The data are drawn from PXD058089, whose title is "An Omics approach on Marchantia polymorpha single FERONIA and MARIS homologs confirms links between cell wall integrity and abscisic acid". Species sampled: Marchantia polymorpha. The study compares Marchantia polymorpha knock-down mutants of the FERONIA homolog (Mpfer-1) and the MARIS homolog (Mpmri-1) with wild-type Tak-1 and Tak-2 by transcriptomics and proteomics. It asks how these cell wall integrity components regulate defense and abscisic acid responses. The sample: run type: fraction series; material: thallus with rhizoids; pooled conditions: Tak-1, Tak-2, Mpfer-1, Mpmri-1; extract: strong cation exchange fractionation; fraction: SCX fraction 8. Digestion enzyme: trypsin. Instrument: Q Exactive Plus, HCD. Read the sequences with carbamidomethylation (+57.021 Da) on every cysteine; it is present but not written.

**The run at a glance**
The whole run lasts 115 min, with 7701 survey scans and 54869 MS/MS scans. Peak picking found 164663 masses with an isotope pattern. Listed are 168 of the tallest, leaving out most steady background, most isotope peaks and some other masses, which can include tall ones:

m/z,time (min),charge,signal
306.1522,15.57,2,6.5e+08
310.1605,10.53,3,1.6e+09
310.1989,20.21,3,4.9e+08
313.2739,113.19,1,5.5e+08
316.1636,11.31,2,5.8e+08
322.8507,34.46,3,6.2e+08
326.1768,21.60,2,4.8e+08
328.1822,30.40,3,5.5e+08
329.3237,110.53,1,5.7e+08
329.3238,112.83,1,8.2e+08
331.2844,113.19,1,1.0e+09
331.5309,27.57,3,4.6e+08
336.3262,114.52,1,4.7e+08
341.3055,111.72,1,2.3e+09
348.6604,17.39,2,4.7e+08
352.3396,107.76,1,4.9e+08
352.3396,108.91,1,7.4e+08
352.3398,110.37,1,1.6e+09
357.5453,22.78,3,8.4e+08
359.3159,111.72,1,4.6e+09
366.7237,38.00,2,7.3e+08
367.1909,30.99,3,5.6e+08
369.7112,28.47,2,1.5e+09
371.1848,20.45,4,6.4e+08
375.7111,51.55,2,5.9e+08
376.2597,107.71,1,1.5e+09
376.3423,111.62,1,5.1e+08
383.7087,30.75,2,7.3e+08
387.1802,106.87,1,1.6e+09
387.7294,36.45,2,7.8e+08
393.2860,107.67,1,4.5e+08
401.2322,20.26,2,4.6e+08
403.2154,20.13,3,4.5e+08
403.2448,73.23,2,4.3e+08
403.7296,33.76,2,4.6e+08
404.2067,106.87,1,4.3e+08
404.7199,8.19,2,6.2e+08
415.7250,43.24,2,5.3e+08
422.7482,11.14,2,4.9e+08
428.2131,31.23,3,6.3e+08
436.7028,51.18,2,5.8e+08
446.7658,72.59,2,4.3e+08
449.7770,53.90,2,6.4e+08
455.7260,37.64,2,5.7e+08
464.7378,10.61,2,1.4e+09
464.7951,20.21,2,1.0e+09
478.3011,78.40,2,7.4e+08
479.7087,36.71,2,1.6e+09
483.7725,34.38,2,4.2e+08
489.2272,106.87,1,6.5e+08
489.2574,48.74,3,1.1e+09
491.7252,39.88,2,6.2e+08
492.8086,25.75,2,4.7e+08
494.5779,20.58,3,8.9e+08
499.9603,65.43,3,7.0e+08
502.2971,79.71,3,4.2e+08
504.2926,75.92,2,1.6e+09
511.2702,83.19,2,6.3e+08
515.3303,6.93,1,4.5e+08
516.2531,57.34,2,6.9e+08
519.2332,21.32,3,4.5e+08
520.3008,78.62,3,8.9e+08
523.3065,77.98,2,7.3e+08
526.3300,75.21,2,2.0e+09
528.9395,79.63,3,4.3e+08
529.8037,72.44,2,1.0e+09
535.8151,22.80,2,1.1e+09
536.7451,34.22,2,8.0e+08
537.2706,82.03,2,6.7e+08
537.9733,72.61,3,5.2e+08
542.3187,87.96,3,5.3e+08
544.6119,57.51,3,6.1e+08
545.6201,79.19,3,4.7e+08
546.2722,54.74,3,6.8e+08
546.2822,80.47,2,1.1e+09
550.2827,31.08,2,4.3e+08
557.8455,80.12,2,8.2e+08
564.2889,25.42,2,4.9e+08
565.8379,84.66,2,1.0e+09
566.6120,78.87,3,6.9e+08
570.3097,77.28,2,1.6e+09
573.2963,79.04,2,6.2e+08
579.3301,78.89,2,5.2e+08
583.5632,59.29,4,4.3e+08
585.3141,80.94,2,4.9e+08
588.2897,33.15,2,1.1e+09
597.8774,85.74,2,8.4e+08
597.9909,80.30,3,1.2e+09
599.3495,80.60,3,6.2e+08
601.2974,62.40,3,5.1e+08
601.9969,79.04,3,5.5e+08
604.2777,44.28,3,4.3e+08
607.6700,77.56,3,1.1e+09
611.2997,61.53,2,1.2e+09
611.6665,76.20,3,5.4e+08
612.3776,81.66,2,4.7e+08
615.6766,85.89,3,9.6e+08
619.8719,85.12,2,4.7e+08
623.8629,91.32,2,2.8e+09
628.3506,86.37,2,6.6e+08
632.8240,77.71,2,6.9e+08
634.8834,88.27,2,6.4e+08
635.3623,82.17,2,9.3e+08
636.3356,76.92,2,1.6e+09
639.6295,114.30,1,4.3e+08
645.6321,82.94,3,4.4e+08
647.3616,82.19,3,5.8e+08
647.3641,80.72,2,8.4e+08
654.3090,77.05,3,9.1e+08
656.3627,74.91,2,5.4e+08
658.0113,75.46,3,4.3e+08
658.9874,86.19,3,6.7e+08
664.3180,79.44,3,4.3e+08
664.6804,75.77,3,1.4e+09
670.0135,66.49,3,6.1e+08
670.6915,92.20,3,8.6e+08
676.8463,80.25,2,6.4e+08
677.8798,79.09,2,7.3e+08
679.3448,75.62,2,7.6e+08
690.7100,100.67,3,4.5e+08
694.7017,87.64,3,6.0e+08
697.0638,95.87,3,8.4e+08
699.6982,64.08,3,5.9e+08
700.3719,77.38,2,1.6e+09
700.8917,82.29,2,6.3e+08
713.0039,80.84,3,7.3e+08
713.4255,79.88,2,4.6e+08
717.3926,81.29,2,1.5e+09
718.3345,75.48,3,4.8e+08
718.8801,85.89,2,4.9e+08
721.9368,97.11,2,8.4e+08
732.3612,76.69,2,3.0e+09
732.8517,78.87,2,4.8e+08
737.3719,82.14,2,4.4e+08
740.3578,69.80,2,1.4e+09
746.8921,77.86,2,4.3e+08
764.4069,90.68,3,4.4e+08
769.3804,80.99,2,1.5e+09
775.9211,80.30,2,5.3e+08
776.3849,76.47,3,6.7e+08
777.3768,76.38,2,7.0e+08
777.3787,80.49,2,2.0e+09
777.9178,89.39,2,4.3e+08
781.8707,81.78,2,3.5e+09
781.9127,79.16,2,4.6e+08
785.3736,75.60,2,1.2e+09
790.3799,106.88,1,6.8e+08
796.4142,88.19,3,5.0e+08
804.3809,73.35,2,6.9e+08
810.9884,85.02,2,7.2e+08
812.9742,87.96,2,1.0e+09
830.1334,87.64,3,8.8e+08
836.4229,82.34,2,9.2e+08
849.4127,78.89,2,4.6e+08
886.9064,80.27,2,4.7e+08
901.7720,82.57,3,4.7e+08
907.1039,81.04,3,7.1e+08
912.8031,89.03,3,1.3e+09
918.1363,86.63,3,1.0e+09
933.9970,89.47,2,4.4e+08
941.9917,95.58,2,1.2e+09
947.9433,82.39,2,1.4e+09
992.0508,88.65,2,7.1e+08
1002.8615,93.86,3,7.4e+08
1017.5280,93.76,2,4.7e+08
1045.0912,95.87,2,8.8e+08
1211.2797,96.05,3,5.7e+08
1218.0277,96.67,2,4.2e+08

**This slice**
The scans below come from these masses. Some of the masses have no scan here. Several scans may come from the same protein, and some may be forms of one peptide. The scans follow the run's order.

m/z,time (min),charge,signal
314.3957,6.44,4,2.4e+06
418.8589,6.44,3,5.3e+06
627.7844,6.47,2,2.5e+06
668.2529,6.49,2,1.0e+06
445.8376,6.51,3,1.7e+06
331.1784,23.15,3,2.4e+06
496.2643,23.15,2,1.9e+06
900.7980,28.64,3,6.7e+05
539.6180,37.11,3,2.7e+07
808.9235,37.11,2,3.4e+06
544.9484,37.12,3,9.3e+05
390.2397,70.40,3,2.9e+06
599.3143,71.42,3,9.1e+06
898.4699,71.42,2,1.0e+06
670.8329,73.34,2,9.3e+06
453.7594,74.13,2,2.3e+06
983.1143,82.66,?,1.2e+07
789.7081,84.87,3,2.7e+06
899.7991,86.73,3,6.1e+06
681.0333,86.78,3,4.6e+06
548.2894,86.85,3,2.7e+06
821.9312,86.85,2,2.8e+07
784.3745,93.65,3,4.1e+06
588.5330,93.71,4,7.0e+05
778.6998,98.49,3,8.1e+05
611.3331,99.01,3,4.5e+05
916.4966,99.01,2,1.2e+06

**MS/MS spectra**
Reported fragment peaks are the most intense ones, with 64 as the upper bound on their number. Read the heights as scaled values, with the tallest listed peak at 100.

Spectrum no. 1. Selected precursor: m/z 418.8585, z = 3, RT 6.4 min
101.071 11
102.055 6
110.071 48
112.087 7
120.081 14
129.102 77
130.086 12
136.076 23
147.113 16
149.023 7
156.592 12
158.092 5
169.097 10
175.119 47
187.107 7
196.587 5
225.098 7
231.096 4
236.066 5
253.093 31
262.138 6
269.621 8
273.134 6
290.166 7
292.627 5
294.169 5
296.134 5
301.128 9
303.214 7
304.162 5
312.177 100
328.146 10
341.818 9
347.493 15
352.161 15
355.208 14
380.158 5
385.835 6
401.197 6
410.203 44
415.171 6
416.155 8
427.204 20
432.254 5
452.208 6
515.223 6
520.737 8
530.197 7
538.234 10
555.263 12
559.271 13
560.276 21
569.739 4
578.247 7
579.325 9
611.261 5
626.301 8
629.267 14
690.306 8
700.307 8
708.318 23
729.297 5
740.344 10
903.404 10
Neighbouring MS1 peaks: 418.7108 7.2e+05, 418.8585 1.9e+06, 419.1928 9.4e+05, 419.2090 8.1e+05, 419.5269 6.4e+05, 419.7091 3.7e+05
Fragment ions: 175.119 is y1 | 312.177 is y2 | 156.592 is y2²⁺ | 427.204 is y3 | 555.263 is y4 | 626.301 is y5 | 740.344 is y6 | 903.404 is y7 | 452.208 is y7²⁺ | 520.737 is y8²⁺ | 347.493 is y8³⁺ | 578.247 is y9²⁺ | 385.835 is y9³⁺ | 352.161 is b3 | 515.223 is b4 | 629.267 is b5 | 700.307 is b6 | 158.092 is y1-NH3 | 294.169 is y2-H2O | 538.234 is y4-NH3 | 269.621 is y4-NH3²⁺ | 569.739 is y9-NH3²⁺ | 611.261 is b5-H2O | 187.107 is a2 | 225.098 is internal DH-CO | 253.093 is internal DH | 273.134 is internal HY-CO | 301.128 is internal HY | 415.171 is internal HYN | 416.155 is internal DHY | 530.197 is internal DHYN | 101.071 is immonium Q | 110.071 is immonium H | 112.087 is immonium R-NH3 | 136.076 is immonium Y
Proposed sequence: VDHYNAQDHR
Assignment confidence: 99%

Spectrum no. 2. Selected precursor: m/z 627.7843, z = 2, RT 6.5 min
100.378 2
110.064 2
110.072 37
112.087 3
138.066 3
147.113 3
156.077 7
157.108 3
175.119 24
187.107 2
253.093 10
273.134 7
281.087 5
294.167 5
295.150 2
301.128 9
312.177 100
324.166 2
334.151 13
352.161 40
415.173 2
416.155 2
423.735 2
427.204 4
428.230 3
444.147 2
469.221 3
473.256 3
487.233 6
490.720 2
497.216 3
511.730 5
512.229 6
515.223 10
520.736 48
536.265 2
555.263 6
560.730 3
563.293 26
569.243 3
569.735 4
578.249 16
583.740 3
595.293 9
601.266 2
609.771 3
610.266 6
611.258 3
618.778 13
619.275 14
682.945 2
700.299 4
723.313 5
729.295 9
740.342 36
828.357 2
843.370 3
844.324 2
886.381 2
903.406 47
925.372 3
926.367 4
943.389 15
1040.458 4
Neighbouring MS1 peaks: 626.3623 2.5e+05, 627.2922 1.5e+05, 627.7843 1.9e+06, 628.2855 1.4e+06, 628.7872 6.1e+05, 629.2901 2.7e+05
The same neutral mass as scan 1, in a different charge state and at about the same time. The peaks in common include scan 1's y1, y2, y3, y4, y6, y7, y8²⁺ and y9²⁺.
Fragment ions: 175.119 is y1 | 312.177 is y2 | 427.204 is y3 | 555.263 is y4 | 740.342 is y6 | 903.406 is y7 | 1040.458 is y8 | 520.736 is y8²⁺ | 578.249 is y9²⁺ | 352.161 is b3 | 515.223 is b4 | 700.299 is b6 | 828.357 is b7 | 943.389 is b8 | 157.108 is y1-H2O | 294.167 is y2-H2O | 295.150 is y2-NH3 | 723.313 is y6-NH3 | 886.381 is y7-NH3 | 511.730 is y8-H2O²⁺ | 569.243 is y9-H2O²⁺ | 569.735 is y9-NH3²⁺ | 334.151 is b3-H2O | 497.216 is b4-H2O | 611.258 is b5-H2O | 925.372 is b8-H2O | 926.367 is b8-NH3 | 187.107 is a2 | 324.166 is a3 | 487.233 is a4 | 618.778 is p-H2O²⁺ | 619.275 is p-NH3²⁺ | 253.093 is internal DH | 273.134 is internal HY-CO | 301.128 is internal HY | 415.173 is internal HYN | 416.155 is internal DHY | 110.072 is immonium H | 112.087 is immonium R-NH3
Proposed sequence: VDHYNAQDHR
Assignment confidence: 99%

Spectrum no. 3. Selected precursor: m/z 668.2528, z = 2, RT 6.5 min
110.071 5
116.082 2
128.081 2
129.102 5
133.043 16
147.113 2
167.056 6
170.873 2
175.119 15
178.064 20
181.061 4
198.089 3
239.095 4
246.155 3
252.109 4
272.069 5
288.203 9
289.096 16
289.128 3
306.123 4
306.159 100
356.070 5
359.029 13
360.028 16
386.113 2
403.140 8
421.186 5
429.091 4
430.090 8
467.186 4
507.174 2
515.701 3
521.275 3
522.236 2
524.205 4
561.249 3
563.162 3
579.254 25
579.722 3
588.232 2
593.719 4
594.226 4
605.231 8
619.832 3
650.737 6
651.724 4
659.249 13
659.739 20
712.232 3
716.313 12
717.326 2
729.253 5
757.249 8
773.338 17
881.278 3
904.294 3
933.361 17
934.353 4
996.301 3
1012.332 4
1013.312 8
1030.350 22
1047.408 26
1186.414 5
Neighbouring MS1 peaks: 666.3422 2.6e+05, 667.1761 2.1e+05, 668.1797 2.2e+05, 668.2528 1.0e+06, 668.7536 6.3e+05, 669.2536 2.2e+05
Fragment ions: 175.119 is y1 | 306.159 is y2 | 421.186 is y3 | 522.236 is y4 | 579.254 is y5 | 716.313 is y6 | 773.338 is y7 | 933.361 is y8 | 467.186 is y8²⁺ | 1047.408 is y9 | 524.205 is y9²⁺ | 588.232 is y10²⁺ | 289.096 is b2 | 403.140 is b3 | 757.249 is b6 | 1030.350 is b9 | 561.249 is y5-H2O | 579.722 is y10-NH3²⁺ | 272.069 is b2-NH3 | 386.113 is b3-NH3 | 1012.332 is b9-H2O | 1013.312 is b9-NH3 | 133.043 is a1 | 729.253 is a6 | 659.249 is p-H2O²⁺ | 659.739 is p-NH3²⁺ | 252.109 is internal GHG | 110.071 is immonium H
Proposed sequence: CQNCGHGTDMR
Assignment confidence: 99%

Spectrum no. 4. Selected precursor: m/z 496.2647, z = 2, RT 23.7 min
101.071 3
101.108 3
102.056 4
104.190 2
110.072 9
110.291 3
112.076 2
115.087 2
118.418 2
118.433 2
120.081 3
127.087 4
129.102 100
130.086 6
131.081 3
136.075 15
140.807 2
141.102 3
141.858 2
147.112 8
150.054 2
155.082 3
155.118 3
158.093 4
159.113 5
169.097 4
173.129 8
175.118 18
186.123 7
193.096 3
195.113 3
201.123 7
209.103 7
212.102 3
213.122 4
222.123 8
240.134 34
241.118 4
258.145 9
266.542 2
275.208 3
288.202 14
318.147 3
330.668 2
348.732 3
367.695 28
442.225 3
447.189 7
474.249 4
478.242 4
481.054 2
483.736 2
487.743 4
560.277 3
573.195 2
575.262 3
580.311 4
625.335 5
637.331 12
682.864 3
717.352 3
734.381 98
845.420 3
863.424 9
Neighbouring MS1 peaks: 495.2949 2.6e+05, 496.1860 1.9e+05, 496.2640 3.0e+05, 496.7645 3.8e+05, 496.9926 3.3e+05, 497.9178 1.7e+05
Fragment ions: 175.118 is y1 | 288.202 is y2 | 580.311 is y4 | 637.331 is y5 | 734.381 is y6 | 367.695 is y6²⁺ | 863.424 is y7 | 258.145 is b2 | 158.093 is y1-NH3 | 717.352 is y6-NH3 | 845.420 is y7-H2O | 240.134 is b2-H2O | 241.118 is b2-NH3 | 101.108 is a1 | 127.087 is internal PG-CO | 155.082 is internal PG | 318.147 is internal PGY | 447.189 is internal EPGY | 102.056 is immonium E | 136.075 is immonium Y
Proposed sequence: KEPGYEIR
Assignment confidence: 99%

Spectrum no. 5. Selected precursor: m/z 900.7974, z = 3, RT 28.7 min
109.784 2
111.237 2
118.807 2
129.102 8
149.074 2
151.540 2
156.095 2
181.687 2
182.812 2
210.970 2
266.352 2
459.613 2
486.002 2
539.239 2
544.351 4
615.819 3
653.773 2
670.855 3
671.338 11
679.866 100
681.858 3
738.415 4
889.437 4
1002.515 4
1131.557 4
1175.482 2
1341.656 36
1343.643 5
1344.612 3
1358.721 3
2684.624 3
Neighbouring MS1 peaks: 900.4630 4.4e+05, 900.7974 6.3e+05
Fragment ions: none made
Proposed sequence: none found

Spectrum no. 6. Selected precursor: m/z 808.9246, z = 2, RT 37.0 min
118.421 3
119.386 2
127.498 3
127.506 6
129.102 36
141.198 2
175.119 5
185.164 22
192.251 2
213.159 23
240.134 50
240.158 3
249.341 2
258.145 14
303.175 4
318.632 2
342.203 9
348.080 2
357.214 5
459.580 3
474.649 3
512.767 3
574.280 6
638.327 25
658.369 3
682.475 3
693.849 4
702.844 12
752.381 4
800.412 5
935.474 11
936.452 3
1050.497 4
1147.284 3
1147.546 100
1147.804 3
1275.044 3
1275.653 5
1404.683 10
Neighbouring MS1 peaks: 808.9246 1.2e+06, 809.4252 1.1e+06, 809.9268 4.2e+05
Fragment ions: 175.119 is y1 | 303.175 is y2 | 658.369 is y5 | 935.474 is y7 | 1050.497 is y8 | 1147.546 is y9 | 574.280 is y9²⁺ | 1275.653 is y10 | 638.327 is y10²⁺ | 1404.683 is y11 | 702.844 is y11²⁺ | 752.381 is y12²⁺ | 213.159 is b2 | 342.203 is b3 | 693.849 is y11-H2O²⁺ | 185.164 is a2 | 800.412 is p-NH3²⁺ | 240.134 is internal EK-H2O | 258.145 is internal EK | 357.214 is internal VEK
Proposed sequence: IVEKPDNYNQIQR
Assignment confidence: 99%

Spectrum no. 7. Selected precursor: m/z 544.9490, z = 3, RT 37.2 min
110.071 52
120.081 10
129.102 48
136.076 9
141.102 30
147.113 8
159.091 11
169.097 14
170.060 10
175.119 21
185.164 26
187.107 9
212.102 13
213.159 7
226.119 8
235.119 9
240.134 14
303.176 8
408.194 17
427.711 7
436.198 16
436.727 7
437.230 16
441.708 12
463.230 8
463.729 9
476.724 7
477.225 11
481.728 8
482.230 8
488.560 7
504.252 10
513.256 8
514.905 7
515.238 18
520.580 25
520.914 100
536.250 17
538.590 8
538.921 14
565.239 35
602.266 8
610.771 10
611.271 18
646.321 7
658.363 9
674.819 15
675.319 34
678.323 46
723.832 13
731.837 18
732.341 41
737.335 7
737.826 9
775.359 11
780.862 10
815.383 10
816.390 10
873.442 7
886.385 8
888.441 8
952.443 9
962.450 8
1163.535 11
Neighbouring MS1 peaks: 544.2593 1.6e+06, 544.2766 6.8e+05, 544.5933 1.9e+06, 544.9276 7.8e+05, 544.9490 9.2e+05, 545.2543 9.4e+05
Fragment ions: 175.119 is y1 | 303.176 is y2 | 658.363 is y5 | 1163.535 is y9 | 646.321 is y10²⁺ | 213.159 is b2 | 185.164 is a2 | 136.076 is immonium Y
Proposed sequence: IVEKP(ox)DNYNQIQR
Assignment confidence: 35%

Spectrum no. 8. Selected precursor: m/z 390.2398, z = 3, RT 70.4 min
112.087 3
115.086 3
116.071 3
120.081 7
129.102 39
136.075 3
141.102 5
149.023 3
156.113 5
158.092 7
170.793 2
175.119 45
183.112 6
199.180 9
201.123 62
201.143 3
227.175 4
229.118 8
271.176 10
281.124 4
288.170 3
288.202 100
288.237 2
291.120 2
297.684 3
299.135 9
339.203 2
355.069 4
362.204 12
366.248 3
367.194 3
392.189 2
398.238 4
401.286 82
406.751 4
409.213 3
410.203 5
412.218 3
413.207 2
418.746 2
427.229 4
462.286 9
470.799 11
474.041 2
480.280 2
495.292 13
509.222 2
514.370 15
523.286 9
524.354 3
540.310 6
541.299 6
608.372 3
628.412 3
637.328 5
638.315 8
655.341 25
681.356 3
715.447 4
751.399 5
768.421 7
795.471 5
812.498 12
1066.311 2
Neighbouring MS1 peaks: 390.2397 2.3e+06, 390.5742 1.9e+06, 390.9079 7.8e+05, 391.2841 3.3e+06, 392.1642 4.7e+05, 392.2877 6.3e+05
Fragment ions: 175.119 is y1 | 288.202 is y2 | 401.286 is y3 | 514.370 is y4 | 628.412 is y5 | 715.447 is y6 | 812.498 is y7 | 406.751 is y7²⁺ | 470.799 is y8²⁺ | 229.118 is b2 | 541.299 is b5 | 655.341 is b6 | 768.421 is b7 | 158.092 is y1-NH3 | 271.176 is y2-NH3 | 795.471 is y7-NH3 | 398.238 is y7-NH3²⁺ | 462.286 is y8-NH3²⁺ | 339.203 is b3-H2O | 523.286 is b5-H2O | 637.328 is b6-H2O | 638.315 is b6-NH3 | 751.399 is b7-NH3 | 201.123 is a2 | 199.180 is internal LL-CO | 227.175 is internal LL | 281.124 is internal PSN-H2O | 299.135 is internal PSN | 412.218 is internal PSNL | 427.229 is internal KPSN | 112.087 is immonium R-NH3
Proposed sequence: DLKPSNLLLR
Assignment confidence: 99%

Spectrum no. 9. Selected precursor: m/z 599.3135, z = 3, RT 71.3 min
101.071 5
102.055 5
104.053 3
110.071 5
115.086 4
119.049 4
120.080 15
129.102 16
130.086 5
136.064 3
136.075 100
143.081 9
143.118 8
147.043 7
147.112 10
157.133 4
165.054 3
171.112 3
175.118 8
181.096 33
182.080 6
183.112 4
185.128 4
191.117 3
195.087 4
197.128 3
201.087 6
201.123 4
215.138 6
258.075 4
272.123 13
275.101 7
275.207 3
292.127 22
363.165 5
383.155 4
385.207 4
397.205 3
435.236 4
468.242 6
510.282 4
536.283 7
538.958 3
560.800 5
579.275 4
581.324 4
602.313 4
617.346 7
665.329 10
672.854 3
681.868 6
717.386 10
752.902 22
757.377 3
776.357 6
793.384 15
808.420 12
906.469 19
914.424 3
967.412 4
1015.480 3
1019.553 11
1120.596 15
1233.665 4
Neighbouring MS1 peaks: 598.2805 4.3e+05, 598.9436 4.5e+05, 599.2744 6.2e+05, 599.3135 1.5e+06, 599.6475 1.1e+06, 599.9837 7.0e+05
Fragment ions: 147.112 is y1 | 275.207 is y2 | 435.236 is y3 | 536.283 is y4 | 665.329 is y5 | 793.384 is y6 | 906.469 is y7 | 1019.553 is y8 | 510.282 is y8²⁺ | 1120.596 is y9 | 560.800 is y9²⁺ | 617.346 is y10²⁺ | 681.868 is y11²⁺ | 717.386 is y12²⁺ | 752.902 is y13²⁺ | 292.127 is b2 | 363.165 is b3 | 129.102 is y1-H2O | 130.086 is y1-NH3 | 776.357 is y6-NH3 | 672.854 is y11-H2O²⁺ | 808.420 is y14-NH3²⁺ | 275.101 is b2-NH3 | 115.086 is internal AA-CO | 143.081 is internal AA | 197.128 is internal LT-H2O | 201.087 is internal AE | 215.138 is internal LT | 272.123 is internal AAE | 385.207 is internal AAEL | 101.071 is immonium Q | 102.055 is immonium E | 136.075 is immonium Y
Proposed sequence: YQAAELTLLQETCKK
Assignment confidence: 99%

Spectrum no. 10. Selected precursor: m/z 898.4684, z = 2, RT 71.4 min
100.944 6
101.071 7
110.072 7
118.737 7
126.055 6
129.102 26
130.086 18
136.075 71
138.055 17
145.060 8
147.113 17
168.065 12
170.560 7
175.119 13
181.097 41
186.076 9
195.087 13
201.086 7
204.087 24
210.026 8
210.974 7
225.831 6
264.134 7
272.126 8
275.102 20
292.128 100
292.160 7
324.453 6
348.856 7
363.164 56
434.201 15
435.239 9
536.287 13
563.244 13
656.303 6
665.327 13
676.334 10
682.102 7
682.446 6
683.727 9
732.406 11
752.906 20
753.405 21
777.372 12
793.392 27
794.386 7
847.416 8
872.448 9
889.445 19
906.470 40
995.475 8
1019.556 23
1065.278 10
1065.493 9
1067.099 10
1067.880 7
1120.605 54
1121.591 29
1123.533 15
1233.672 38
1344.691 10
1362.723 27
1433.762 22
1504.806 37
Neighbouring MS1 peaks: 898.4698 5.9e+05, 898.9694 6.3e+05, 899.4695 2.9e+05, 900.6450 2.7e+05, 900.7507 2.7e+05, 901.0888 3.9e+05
Same neutral mass as scan 9, in a different charge state and at about the same time. The peaks in common include that scan's y3, y4, y5, y6, y7, y8, y9 and y13²⁺.
Fragment ions: 147.113 is y1 | 435.239 is y3 | 536.287 is y4 | 665.327 is y5 | 793.392 is y6 | 906.470 is y7 | 1019.556 is y8 | 1120.605 is y9 | 1233.672 is y10 | 1362.723 is y11 | 1433.762 is y12 | 1504.806 is y13 | 752.906 is y13²⁺ | 292.128 is b2 | 363.164 is b3 | 434.201 is b4 | 563.244 is b5 | 676.334 is b6 | 777.372 is b7 | 129.102 is y1-H2O | 130.086 is y1-NH3 | 275.102 is b2-NH3 | 872.448 is b8-H2O | 1344.691 is b12-NH3 | 264.134 is a2 | 889.445 is p-H2O²⁺ | 201.086 is internal AE | 272.126 is internal AAE | 101.071 is immonium Q | 136.075 is immonium Y | 753.405 is y13²⁺ M+1
Proposed sequence: YQAAELTLLQETCKK
Assignment confidence: 99%

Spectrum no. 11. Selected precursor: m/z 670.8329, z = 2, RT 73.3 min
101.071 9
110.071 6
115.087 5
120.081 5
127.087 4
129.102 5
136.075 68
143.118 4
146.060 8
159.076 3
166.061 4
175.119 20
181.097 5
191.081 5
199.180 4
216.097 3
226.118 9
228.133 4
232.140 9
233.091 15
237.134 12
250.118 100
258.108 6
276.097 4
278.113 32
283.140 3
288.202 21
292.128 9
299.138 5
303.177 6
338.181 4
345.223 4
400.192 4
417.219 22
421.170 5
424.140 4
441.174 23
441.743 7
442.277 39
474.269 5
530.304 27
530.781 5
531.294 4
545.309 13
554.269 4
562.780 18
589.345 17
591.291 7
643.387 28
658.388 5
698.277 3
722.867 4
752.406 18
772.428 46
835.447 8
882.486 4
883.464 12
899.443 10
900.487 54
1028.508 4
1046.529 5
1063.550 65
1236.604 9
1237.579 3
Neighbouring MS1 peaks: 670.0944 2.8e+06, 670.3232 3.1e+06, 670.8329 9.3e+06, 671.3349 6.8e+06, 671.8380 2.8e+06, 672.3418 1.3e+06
Fragment ions: 175.119 is y1 | 303.177 is y2 | 417.219 is y3 | 530.304 is y4 | 643.387 is y5 | 772.428 is y6 | 900.487 is y7 | 1063.550 is y8 | 278.113 is b2 | 441.174 is b3 | 698.277 is b5 | 400.192 is y3-NH3 | 883.464 is y7-NH3 | 441.743 is y7-H2O²⁺ | 1046.529 is y8-NH3 | 250.118 is a2 | 228.133 is internal LN | 258.108 is internal QE | 292.128 is internal YQ | 421.170 is internal YQE | 101.071 is immonium Q | 136.075 is immonium Y
Proposed sequence: NYYQELLNQR
Assignment confidence: 99%
Probable second peptide in the scan: TGGPQM(ox)YFPLGR, 2+, precursor 670.33. Ions: 159.076 is b2 | 216.097 is b3 | 232.140 is y2 | 345.223 is y3 | 442.277 is y4 | 589.345 is y5 | 752.406 is y6 | 899.443 is y7

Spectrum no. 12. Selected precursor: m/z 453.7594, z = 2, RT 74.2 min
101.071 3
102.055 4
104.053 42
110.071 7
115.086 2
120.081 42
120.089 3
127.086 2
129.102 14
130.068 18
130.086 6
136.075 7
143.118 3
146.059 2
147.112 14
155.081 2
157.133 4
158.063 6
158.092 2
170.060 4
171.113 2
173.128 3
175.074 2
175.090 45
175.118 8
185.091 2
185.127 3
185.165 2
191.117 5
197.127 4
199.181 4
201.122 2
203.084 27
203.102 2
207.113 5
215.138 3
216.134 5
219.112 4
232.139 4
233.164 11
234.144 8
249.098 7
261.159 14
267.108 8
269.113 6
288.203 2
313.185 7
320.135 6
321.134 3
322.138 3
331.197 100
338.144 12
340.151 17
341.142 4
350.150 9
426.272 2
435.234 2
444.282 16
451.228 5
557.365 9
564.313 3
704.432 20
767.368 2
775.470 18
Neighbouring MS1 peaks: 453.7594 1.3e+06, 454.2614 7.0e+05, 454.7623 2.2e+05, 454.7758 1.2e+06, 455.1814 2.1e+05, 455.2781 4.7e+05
Fragment ions: 147.112 is y1 | 234.144 is y2 | 331.197 is y3 | 444.282 is y4 | 557.365 is y5 | 704.432 is y6 | 775.470 is y7 | 203.084 is b2 | 350.150 is b3 | 129.102 is y1-H2O | 130.086 is y1-NH3 | 216.134 is y2-H2O | 313.185 is y3-H2O | 426.272 is y4-H2O | 175.090 is a2 | 185.091 is internal PS | 191.117 is internal AF-CO | 219.112 is internal AF | 233.164 is internal FL-CO | 261.159 is internal FL | 104.053 is immonium M | 120.081 is immonium F
Proposed sequence: MAFLIPSK
Assignment confidence: 99%

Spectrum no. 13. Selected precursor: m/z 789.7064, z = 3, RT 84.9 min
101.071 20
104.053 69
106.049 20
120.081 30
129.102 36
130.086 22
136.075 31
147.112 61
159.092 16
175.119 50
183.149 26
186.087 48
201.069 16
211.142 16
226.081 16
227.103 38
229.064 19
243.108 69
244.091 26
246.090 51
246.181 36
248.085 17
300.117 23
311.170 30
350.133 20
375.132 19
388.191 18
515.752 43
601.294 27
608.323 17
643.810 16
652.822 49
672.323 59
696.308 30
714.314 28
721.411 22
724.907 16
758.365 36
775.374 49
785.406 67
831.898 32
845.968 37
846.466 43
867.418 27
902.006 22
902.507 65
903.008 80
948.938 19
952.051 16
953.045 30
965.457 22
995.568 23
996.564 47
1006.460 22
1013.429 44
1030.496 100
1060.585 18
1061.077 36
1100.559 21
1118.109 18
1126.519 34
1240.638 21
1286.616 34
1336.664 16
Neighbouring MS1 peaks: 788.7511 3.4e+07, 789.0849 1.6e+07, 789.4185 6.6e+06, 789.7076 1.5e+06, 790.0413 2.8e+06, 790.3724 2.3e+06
Fragment ions: 175.119 is y1 | 672.323 is y6 | 785.406 is y7 | 1100.559 is y10 | 1286.616 is y12 | 643.810 is y12²⁺ | 758.365 is y14²⁺ | 831.898 is y15²⁺ | 867.418 is y16²⁺ | 1006.460 is y18²⁺ | 186.087 is b2 | 243.108 is b3 | 608.323 is y6-CH4SO | 721.411 is y7-CH4SO | 226.081 is b3-NH3 | 350.133 is internal DYA | 101.071 is immonium Q | 104.053 is immonium M | 120.081 is immonium F | 136.075 is immonium Y
Proposed sequence: ANGLDYAFTQGEDTVLAAM(ox)AHR
Assignment confidence: 99%

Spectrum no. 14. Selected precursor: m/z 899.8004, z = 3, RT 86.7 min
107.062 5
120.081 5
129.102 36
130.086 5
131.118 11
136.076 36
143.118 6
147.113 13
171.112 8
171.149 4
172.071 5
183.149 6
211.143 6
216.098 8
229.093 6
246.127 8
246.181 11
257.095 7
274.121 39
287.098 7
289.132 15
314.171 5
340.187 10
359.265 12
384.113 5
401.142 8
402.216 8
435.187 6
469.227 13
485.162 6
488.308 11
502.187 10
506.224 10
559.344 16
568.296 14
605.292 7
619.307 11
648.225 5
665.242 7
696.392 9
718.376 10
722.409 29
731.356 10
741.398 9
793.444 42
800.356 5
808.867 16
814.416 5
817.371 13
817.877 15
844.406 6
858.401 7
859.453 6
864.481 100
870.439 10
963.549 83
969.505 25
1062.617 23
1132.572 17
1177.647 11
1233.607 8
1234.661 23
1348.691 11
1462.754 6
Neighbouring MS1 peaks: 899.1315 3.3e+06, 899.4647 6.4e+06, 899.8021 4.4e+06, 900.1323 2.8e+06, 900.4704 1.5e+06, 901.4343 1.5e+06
Fragment ions: 147.113 is y1 | 246.181 is y2 | 359.265 is y3 | 488.308 is y4 | 559.344 is y5 | 722.409 is y6 | 793.444 is y7 | 864.481 is y8 | 963.549 is y9 | 1062.617 is y10 | 1177.647 is y11 | 1234.661 is y12 | 1348.691 is y13 | 1462.754 is y14 | 274.121 is b2 | 402.216 is b3 | 741.398 is b6 | 870.439 is b7 | 969.505 is b8 | 1132.572 is b9 | 1233.607 is b10 | 731.356 is b12²⁺ | 817.371 is b14²⁺ | 129.102 is y1-H2O | 130.086 is y1-NH3 | 808.867 is b14-NH3²⁺ | 858.401 is b15-NH3²⁺ | 246.127 is a2 | 143.118 is internal VA-CO | 171.112 is internal VA | 172.071 is internal NG | 183.149 is internal PL-CO | 211.143 is internal PL | 216.098 is internal TN | 229.093 is internal NN | 287.098 is internal NGD | 289.132 is internal CK | 314.171 is internal DVV | 340.187 is internal PLE | 401.142 is internal NNGD | 435.187 is internal AYAE | 469.227 is internal PLEE | 568.296 is internal PLEEV | 136.076 is immonium Y | 817.877 is b14²⁺ M+1
Proposed sequence: LCKPLEEVYTNNGDVVAAYAEIVK as its M+2 isotope
Assignment confidence: 90%

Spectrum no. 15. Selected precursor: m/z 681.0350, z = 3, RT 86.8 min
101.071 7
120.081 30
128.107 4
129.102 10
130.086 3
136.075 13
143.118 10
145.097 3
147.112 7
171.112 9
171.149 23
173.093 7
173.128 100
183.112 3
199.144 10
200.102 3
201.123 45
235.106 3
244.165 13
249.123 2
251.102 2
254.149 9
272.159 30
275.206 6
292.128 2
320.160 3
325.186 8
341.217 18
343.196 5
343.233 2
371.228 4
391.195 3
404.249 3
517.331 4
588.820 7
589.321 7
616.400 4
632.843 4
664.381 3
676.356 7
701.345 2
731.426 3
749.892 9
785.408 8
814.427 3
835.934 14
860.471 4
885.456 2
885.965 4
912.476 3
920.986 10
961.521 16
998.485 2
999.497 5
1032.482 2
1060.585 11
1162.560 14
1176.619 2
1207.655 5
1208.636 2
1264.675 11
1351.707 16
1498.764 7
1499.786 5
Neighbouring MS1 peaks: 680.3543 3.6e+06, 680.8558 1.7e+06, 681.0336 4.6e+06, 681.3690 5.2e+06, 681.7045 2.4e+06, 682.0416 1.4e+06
Fragment ions: 147.112 is y1 | 275.206 is y2 | 404.249 is y3 | 517.331 is y4 | 616.400 is y5 | 731.426 is y6 | 860.471 is y7 | 961.521 is y8 | 1060.585 is y9 | 1207.655 is y10 | 1264.675 is y11 | 632.843 is y11²⁺ | 1351.707 is y12 | 676.356 is y12²⁺ | 1498.764 is y13 | 749.892 is y13²⁺ | 785.408 is y14²⁺ | 835.934 is y15²⁺ | 920.986 is y17²⁺ | 201.123 is b2 | 272.159 is b3 | 371.228 is b4 | 129.102 is y1-H2O | 130.086 is y1-NH3 | 912.476 is y17-NH3²⁺ | 183.112 is b2-H2O | 254.149 is b3-H2O | 173.128 is a2 | 244.165 is a3 | 343.233 is a4 | 143.118 is internal VA-CO | 145.097 is internal TA-CO | 171.112 is internal VA | 173.093 is internal TA | 235.106 is internal FS | 292.128 is internal FSG | 320.160 is internal TAF | 343.196 is internal AVTA | 391.195 is internal SGFV | 120.081 is immonium F
Proposed sequence: TVAVTAFSGFVTEDVLEKK
Assignment confidence: 99%

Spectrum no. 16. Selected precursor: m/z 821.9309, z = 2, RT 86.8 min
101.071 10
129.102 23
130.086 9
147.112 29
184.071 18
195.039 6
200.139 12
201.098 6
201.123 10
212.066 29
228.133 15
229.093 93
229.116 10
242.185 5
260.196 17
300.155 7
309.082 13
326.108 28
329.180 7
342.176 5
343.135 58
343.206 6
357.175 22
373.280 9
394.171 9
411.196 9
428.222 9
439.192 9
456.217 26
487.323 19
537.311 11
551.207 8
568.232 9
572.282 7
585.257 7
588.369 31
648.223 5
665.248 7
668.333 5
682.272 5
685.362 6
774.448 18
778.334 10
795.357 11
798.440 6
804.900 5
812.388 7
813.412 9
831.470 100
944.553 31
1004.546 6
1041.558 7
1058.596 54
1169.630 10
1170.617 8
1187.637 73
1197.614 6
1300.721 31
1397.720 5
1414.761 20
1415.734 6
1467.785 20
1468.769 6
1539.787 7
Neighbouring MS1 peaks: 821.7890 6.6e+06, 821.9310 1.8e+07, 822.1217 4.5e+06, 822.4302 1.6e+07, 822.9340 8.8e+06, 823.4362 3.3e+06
Fragment ions: 147.112 is y1 | 260.196 is y2 | 373.280 is y3 | 487.323 is y4 | 588.369 is y5 | 774.448 is y6 | 831.470 is y7 | 944.553 is y8 | 1058.596 is y9 | 1187.637 is y10 | 1300.721 is y11 | 1414.761 is y12 | 229.093 is b2 | 343.135 is b3 | 456.217 is b4 | 585.257 is b5 | 812.388 is b7 | 129.102 is y1-H2O | 130.086 is y1-NH3 | 242.185 is y2-H2O | 1169.630 is y10-H2O | 1170.617 is y10-NH3 | 212.066 is b2-NH3 | 326.108 is b3-NH3 | 439.192 is b4-NH3 | 568.232 is b5-NH3 | 682.272 is b6-NH3 | 795.357 is b7-NH3 | 201.098 is a2 | 428.222 is a4 | 813.412 is p-NH3²⁺ | 200.139 is internal NL-CO | 228.133 is internal NL | 329.180 is internal TNL | 342.176 is internal NNL | 357.175 is internal NLE
Proposed sequence: NNNLENLGWTNLIK
Assignment confidence: 99%

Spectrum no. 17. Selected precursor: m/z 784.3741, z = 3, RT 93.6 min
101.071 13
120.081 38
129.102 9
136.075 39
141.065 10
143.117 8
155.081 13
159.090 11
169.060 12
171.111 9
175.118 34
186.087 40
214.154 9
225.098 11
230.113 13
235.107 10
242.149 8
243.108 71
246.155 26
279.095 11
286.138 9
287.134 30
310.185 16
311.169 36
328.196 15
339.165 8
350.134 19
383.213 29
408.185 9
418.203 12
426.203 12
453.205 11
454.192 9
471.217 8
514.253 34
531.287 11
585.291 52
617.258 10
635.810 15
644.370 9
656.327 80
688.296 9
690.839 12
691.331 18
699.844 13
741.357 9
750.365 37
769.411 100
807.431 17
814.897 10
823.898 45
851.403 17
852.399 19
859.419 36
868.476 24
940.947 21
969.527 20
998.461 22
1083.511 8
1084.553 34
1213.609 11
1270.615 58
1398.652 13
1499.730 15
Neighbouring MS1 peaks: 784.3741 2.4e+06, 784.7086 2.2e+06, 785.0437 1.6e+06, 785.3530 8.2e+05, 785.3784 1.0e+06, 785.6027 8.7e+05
Against scan 13, this peptide measures about 16.00 Da lighter. The peaks in common include scan 13's b2, b3 and y1. Moved by the same mass, divided by the ion's charge: scan 13's y6 to 656.327, y7 to 769.411, y10 to 1084.553, y12 to 1270.615, y12²⁺ to 635.810.
Fragment ions: 175.118 is y1 | 383.213 is y3 | 514.253 is y4 | 585.291 is y5 | 656.327 is y6 | 769.411 is y7 | 868.476 is y8 | 969.527 is y9 | 1084.553 is y10 | 1270.615 is y12 | 635.810 is y12²⁺ | 699.844 is y13²⁺ | 1499.730 is y14 | 750.365 is y14²⁺ | 823.898 is y15²⁺ | 859.419 is y16²⁺ | 940.947 is y17²⁺ | 998.461 is y18²⁺ | 1083.511 is y20²⁺ | 186.087 is b2 | 243.108 is b3 | 471.217 is b5 | 690.839 is y13-H2O²⁺ | 691.331 is y13-NH3²⁺ | 741.357 is y14-H2O²⁺ | 814.897 is y15-H2O²⁺ | 169.060 is b2-NH3 | 225.098 is b3-H2O | 339.165 is b4-NH3 | 453.205 is b5-H2O | 454.192 is b5-NH3 | 617.258 is b6-NH3 | 688.296 is b7-NH3 | 143.117 is internal GL-CO | 171.111 is internal GL | 230.113 is internal TQ | 235.107 is internal YA | 279.095 is internal DY | 286.138 is internal GLD | 287.134 is internal TQG | 350.134 is internal DYA | 101.071 is immonium Q | 120.081 is immonium F | 136.075 is immonium Y
Proposed sequence: ANGLDYAFTQGEDTVLAAMAHR
Assignment confidence: 99%
Probable second peptide in the scan: QIFSSAEQMQNYIYLIGDAR, 3+, precursor 783.05. Ions: 242.149 is b2 | 246.155 is y2 | 418.203 is y4 | 531.287 is y5 | 644.370 is y6 | 807.431 is y7

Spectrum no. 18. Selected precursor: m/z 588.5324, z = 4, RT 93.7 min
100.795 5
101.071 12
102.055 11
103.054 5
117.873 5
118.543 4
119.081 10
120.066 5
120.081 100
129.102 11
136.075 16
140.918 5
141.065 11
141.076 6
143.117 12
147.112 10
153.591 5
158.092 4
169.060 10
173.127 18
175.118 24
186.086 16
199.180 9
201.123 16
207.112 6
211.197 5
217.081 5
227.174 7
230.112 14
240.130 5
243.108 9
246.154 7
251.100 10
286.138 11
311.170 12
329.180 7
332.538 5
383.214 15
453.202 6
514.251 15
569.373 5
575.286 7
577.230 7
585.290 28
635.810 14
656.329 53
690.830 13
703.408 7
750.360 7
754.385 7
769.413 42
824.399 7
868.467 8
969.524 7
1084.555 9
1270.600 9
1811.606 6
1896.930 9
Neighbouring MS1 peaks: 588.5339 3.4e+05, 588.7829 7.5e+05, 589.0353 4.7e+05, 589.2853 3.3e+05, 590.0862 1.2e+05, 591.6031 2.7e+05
The same neutral mass as scan 17, in a different charge state and at about the same time. Shared peaks include that scan's y6, y7, y8, y9, y10, y12, y12²⁺ and y14²⁺.
Fragment ions: 175.118 is y1 | 383.214 is y3 | 514.251 is y4 | 585.290 is y5 | 656.329 is y6 | 769.413 is y7 | 868.467 is y8 | 969.524 is y9 | 1084.555 is y10 | 1270.600 is y12 | 635.810 is y12²⁺ | 750.360 is y14²⁺ | 186.086 is b2 | 243.108 is b3 | 690.830 is y13-H2O²⁺ | 169.060 is b2-NH3 | 453.202 is b5-H2O | 158.092 is a2 | 173.127 is internal TV-CO | 201.123 is internal TV | 217.081 is internal DT | 230.112 is internal TQ | 286.138 is internal GLD | 101.071 is immonium Q | 102.055 is immonium E | 120.081 is immonium F | 136.075 is immonium Y
Proposed sequence: ANGLDYAFTQGEDTVLAAMAHR
Assignment confidence: 99%

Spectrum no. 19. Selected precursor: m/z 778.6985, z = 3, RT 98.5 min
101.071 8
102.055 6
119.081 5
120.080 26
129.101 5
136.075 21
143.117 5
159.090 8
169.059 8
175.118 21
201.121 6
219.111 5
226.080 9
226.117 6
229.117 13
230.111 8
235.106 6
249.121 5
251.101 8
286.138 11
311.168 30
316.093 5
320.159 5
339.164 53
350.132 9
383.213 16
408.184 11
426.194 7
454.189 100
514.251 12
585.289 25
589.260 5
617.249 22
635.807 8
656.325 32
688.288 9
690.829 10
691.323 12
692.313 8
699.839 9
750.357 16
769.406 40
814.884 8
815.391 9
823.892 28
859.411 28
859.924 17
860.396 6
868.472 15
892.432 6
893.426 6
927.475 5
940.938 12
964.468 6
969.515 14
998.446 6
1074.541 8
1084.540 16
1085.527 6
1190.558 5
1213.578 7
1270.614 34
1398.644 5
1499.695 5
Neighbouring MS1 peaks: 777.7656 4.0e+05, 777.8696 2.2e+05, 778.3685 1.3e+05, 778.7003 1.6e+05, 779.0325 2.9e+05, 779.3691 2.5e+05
Compared with scan 17, this peptide measures about 17.03 Da lighter. The peaks in common include that scan's y12, y12²⁺, y13²⁺, y14²⁺, y15²⁺, y16²⁺, y17²⁺ and y18²⁺. Shifted by that mass: that scan's b2 to 169.059, b3 to 226.080, b5 to 454.189.
Fragment ions: 175.118 is y1 | 383.213 is y3 | 514.251 is y4 | 585.289 is y5 | 656.325 is y6 | 769.406 is y7 | 868.472 is y8 | 969.515 is y9 | 1084.540 is y10 | 1213.578 is y11 | 1270.614 is y12 | 635.807 is y12²⁺ | 1398.644 is y13 | 699.839 is y13²⁺ | 1499.695 is y14 | 750.357 is y14²⁺ | 823.892 is y15²⁺ | 859.411 is y16²⁺ | 940.938 is y17²⁺ | 998.446 is y18²⁺ | 169.059 is b2 | 226.080 is b3 | 339.164 is b4 | 454.189 is b5 | 617.249 is b6 | 688.288 is b7 | 249.121 is y4-NH3²⁺ | 320.159 is y6-NH3²⁺ | 690.829 is y13-H2O²⁺ | 691.323 is y13-NH3²⁺ | 814.884 is y15-H2O²⁺ | 815.391 is y15-NH3²⁺ | 311.168 is a4 | 426.194 is a5 | 589.260 is a6 | 201.121 is internal TV | 219.111 is internal AF | 229.117 is internal LD | 230.111 is internal TQ | 235.106 is internal YA | 286.138 is internal GLD | 350.132 is internal DYA | 101.071 is immonium Q | 102.055 is immonium E | 120.080 is immonium F | 136.075 is immonium Y
Proposed sequence: AN(-nh3)GLDYAFTQGEDTVLAAMAHR
Assignment confidence: 70%

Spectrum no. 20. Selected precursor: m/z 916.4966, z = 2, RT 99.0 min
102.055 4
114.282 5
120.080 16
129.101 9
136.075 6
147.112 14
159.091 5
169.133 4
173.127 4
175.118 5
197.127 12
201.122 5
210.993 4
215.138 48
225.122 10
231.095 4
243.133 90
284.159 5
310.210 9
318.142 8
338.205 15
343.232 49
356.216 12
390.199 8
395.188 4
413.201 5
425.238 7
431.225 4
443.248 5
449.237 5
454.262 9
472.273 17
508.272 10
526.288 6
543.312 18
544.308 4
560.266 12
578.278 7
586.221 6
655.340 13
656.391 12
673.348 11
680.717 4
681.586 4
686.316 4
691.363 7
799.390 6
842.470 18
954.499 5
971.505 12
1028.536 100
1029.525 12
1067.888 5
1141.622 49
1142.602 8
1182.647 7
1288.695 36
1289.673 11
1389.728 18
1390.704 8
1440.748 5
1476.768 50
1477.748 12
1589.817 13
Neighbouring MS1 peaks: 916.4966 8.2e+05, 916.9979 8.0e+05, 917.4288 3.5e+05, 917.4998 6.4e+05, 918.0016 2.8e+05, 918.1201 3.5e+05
Fragment ions: 147.112 is y1 | 343.232 is y3 | 472.273 is y4 | 543.312 is y5 | 656.391 is y6 | 842.470 is y7 | 971.505 is y8 | 1028.536 is y9 | 1141.622 is y10 | 1288.695 is y11 | 1389.728 is y12 | 1476.768 is y13 | 243.133 is b2 | 356.216 is b3 | 443.248 is b4 | 691.363 is b6 | 1289.673 is b11 | 129.101 is y1-H2O | 454.262 is y4-H2O | 954.499 is y8-NH3 | 225.122 is b2-H2O | 338.205 is b3-H2O | 425.238 is b4-H2O | 526.288 is b5-H2O | 673.348 is b6-H2O | 102.055 is a1 | 215.138 is a2 | 169.133 is internal PV-CO | 173.127 is internal IS-CO | 197.127 is internal PV | 201.122 is internal IS | 449.237 is internal ISTF | 120.080 is immonium F | 159.091 is immonium W
Proposed sequence: ELISTFIGEWLAEPVK
Assignment confidence: 99%

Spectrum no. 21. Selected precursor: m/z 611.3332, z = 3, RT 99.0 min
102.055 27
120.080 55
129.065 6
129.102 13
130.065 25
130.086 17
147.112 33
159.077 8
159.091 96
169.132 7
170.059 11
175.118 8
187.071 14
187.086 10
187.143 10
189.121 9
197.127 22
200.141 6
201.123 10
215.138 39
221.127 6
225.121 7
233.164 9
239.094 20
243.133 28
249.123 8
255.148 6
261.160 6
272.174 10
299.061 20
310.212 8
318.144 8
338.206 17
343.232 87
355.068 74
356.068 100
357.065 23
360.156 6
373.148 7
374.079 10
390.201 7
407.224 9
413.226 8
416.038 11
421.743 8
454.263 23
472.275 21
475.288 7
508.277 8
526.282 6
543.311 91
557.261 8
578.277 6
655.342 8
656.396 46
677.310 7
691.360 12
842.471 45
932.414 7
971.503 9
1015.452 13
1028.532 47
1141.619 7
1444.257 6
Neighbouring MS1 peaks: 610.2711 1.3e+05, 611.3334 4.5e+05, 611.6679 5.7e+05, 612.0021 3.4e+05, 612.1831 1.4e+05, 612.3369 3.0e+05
The same neutral mass as scan 20, in a different charge state and at about the same time. Shared peaks include scan 20's y3, y4, y5, y6, y7, y8, y9 and y10.
Fragment ions: 147.112 is y1 | 343.232 is y3 | 472.275 is y4 | 543.311 is y5 | 656.396 is y6 | 842.471 is y7 | 421.743 is y7²⁺ | 971.503 is y8 | 1028.532 is y9 | 1141.619 is y10 | 243.133 is b2 | 691.360 is b6 | 129.102 is y1-H2O | 130.086 is y1-NH3 | 454.263 is y4-H2O | 413.226 is y7-NH3²⁺ | 225.121 is b2-H2O | 338.206 is b3-H2O | 526.282 is b5-H2O | 102.055 is a1 | 215.138 is a2 | 159.077 is internal GE-CO | 169.132 is internal PV-CO | 187.071 is internal GE | 197.127 is internal PV | 201.123 is internal IS | 221.127 is internal TF-CO | 233.164 is internal FI-CO | 249.123 is internal TF | 261.160 is internal FI | 373.148 is internal GEW | 120.080 is immonium F | 159.091 is immonium W
Proposed sequence: ELISTFIGEWLAEPVK
Assignment confidence: 99%

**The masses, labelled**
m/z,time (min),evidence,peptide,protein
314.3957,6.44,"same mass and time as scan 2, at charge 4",VDHYNAQDHR,Serine protease EDA2 (A0A176WHN4)
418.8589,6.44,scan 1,VDHYNAQDHR,Serine protease EDA2 (A0A176WHN4)
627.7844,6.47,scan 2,VDHYNAQDHR,Serine protease EDA2 (A0A176WHN4)
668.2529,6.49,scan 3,CQNCGHGTDMR,Serine protease EDA2 (A0A176WHN4)
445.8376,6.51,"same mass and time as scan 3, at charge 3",CQNCGHGTDMR,Serine protease EDA2 (A0A176WHN4)
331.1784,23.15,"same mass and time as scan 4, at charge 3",KEPGYEIR,SOUL heme-binding protein (A0A176WS63)
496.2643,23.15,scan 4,KEPGYEIR,SOUL heme-binding protein (A0A176WS63)
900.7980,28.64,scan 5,not assigned,-
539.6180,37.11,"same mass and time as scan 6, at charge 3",IVEKPDNYNQIQR,chlN
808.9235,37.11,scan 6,IVEKPDNYNQIQR,chlN
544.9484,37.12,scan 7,IVEKP(ox)DNYNQIQR (only a guess),"chlN, if the peptide is right"
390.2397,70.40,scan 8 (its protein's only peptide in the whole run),DLKPSNLLLR,Protein kinase domain-containing protein (A0AAF6B7J5) (rests on one peptide)
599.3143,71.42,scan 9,YQAAELTLLQETCKK,chlN
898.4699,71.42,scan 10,YQAAELTLLQETCKK,chlN
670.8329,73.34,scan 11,NYYQELLNQR,Serine protease EDA2 (A0A176WHN4)
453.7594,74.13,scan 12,MAFLIPSK,SOUL heme-binding protein (A0A176WS63)
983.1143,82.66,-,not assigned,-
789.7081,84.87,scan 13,ANGLDYAFTQGEDTVLAAM(ox)AHR,chlN
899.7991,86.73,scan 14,LCKPLEEVYTNNGDVVAAYAEIVK as its M+2 isotope,Serine protease EDA2 (A0A176WHN4)
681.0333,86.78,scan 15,TVAVTAFSGFVTEDVLEKK,SOUL heme-binding protein (A0A176WS63)
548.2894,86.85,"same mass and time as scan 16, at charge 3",NNNLENLGWTNLIK,chlN
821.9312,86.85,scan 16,NNNLENLGWTNLIK,chlN
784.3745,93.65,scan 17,ANGLDYAFTQGEDTVLAAMAHR,chlN
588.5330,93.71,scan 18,ANGLDYAFTQGEDTVLAAMAHR,chlN
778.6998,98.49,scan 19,AN(-nh3)GLDYAFTQGEDTVLAAMAHR (uncertain),"chlN, if the peptide is right"
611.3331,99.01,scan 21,ELISTFIGEWLAEPVK,Serine protease EDA2 (A0A176WHN4)
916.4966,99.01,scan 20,ELISTFIGEWLAEPVK,Serine protease EDA2 (A0A176WHN4)

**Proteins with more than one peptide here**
- Scans 1, 2, 3, 11, 14, 20 and 21: 5 peptides of Serine protease EDA2 (AXG93_685s1100, A0A176WHN4). These scans cover residues 82-91, 179-188, 309-332, 456-466 and 493-508 of its 513 residues.
- Scans 4, 12 and 15: 3 peptides of SOUL heme-binding protein (AXG93_4303s1010, A0A176WS63). These scans cover residues 100-107, 188-195 and 218-236 of its 285 residues.
- Scans 6, 9, 10, 13, 16, 17 and 18: 4 peptides of Light-independent protochlorophyllide reductase subunit N (chlN, P26156). These scans cover residues 136-157, 357-371, 379-391 and 448-461 of its 465 residues. Scans 7 and 19 may belong here too.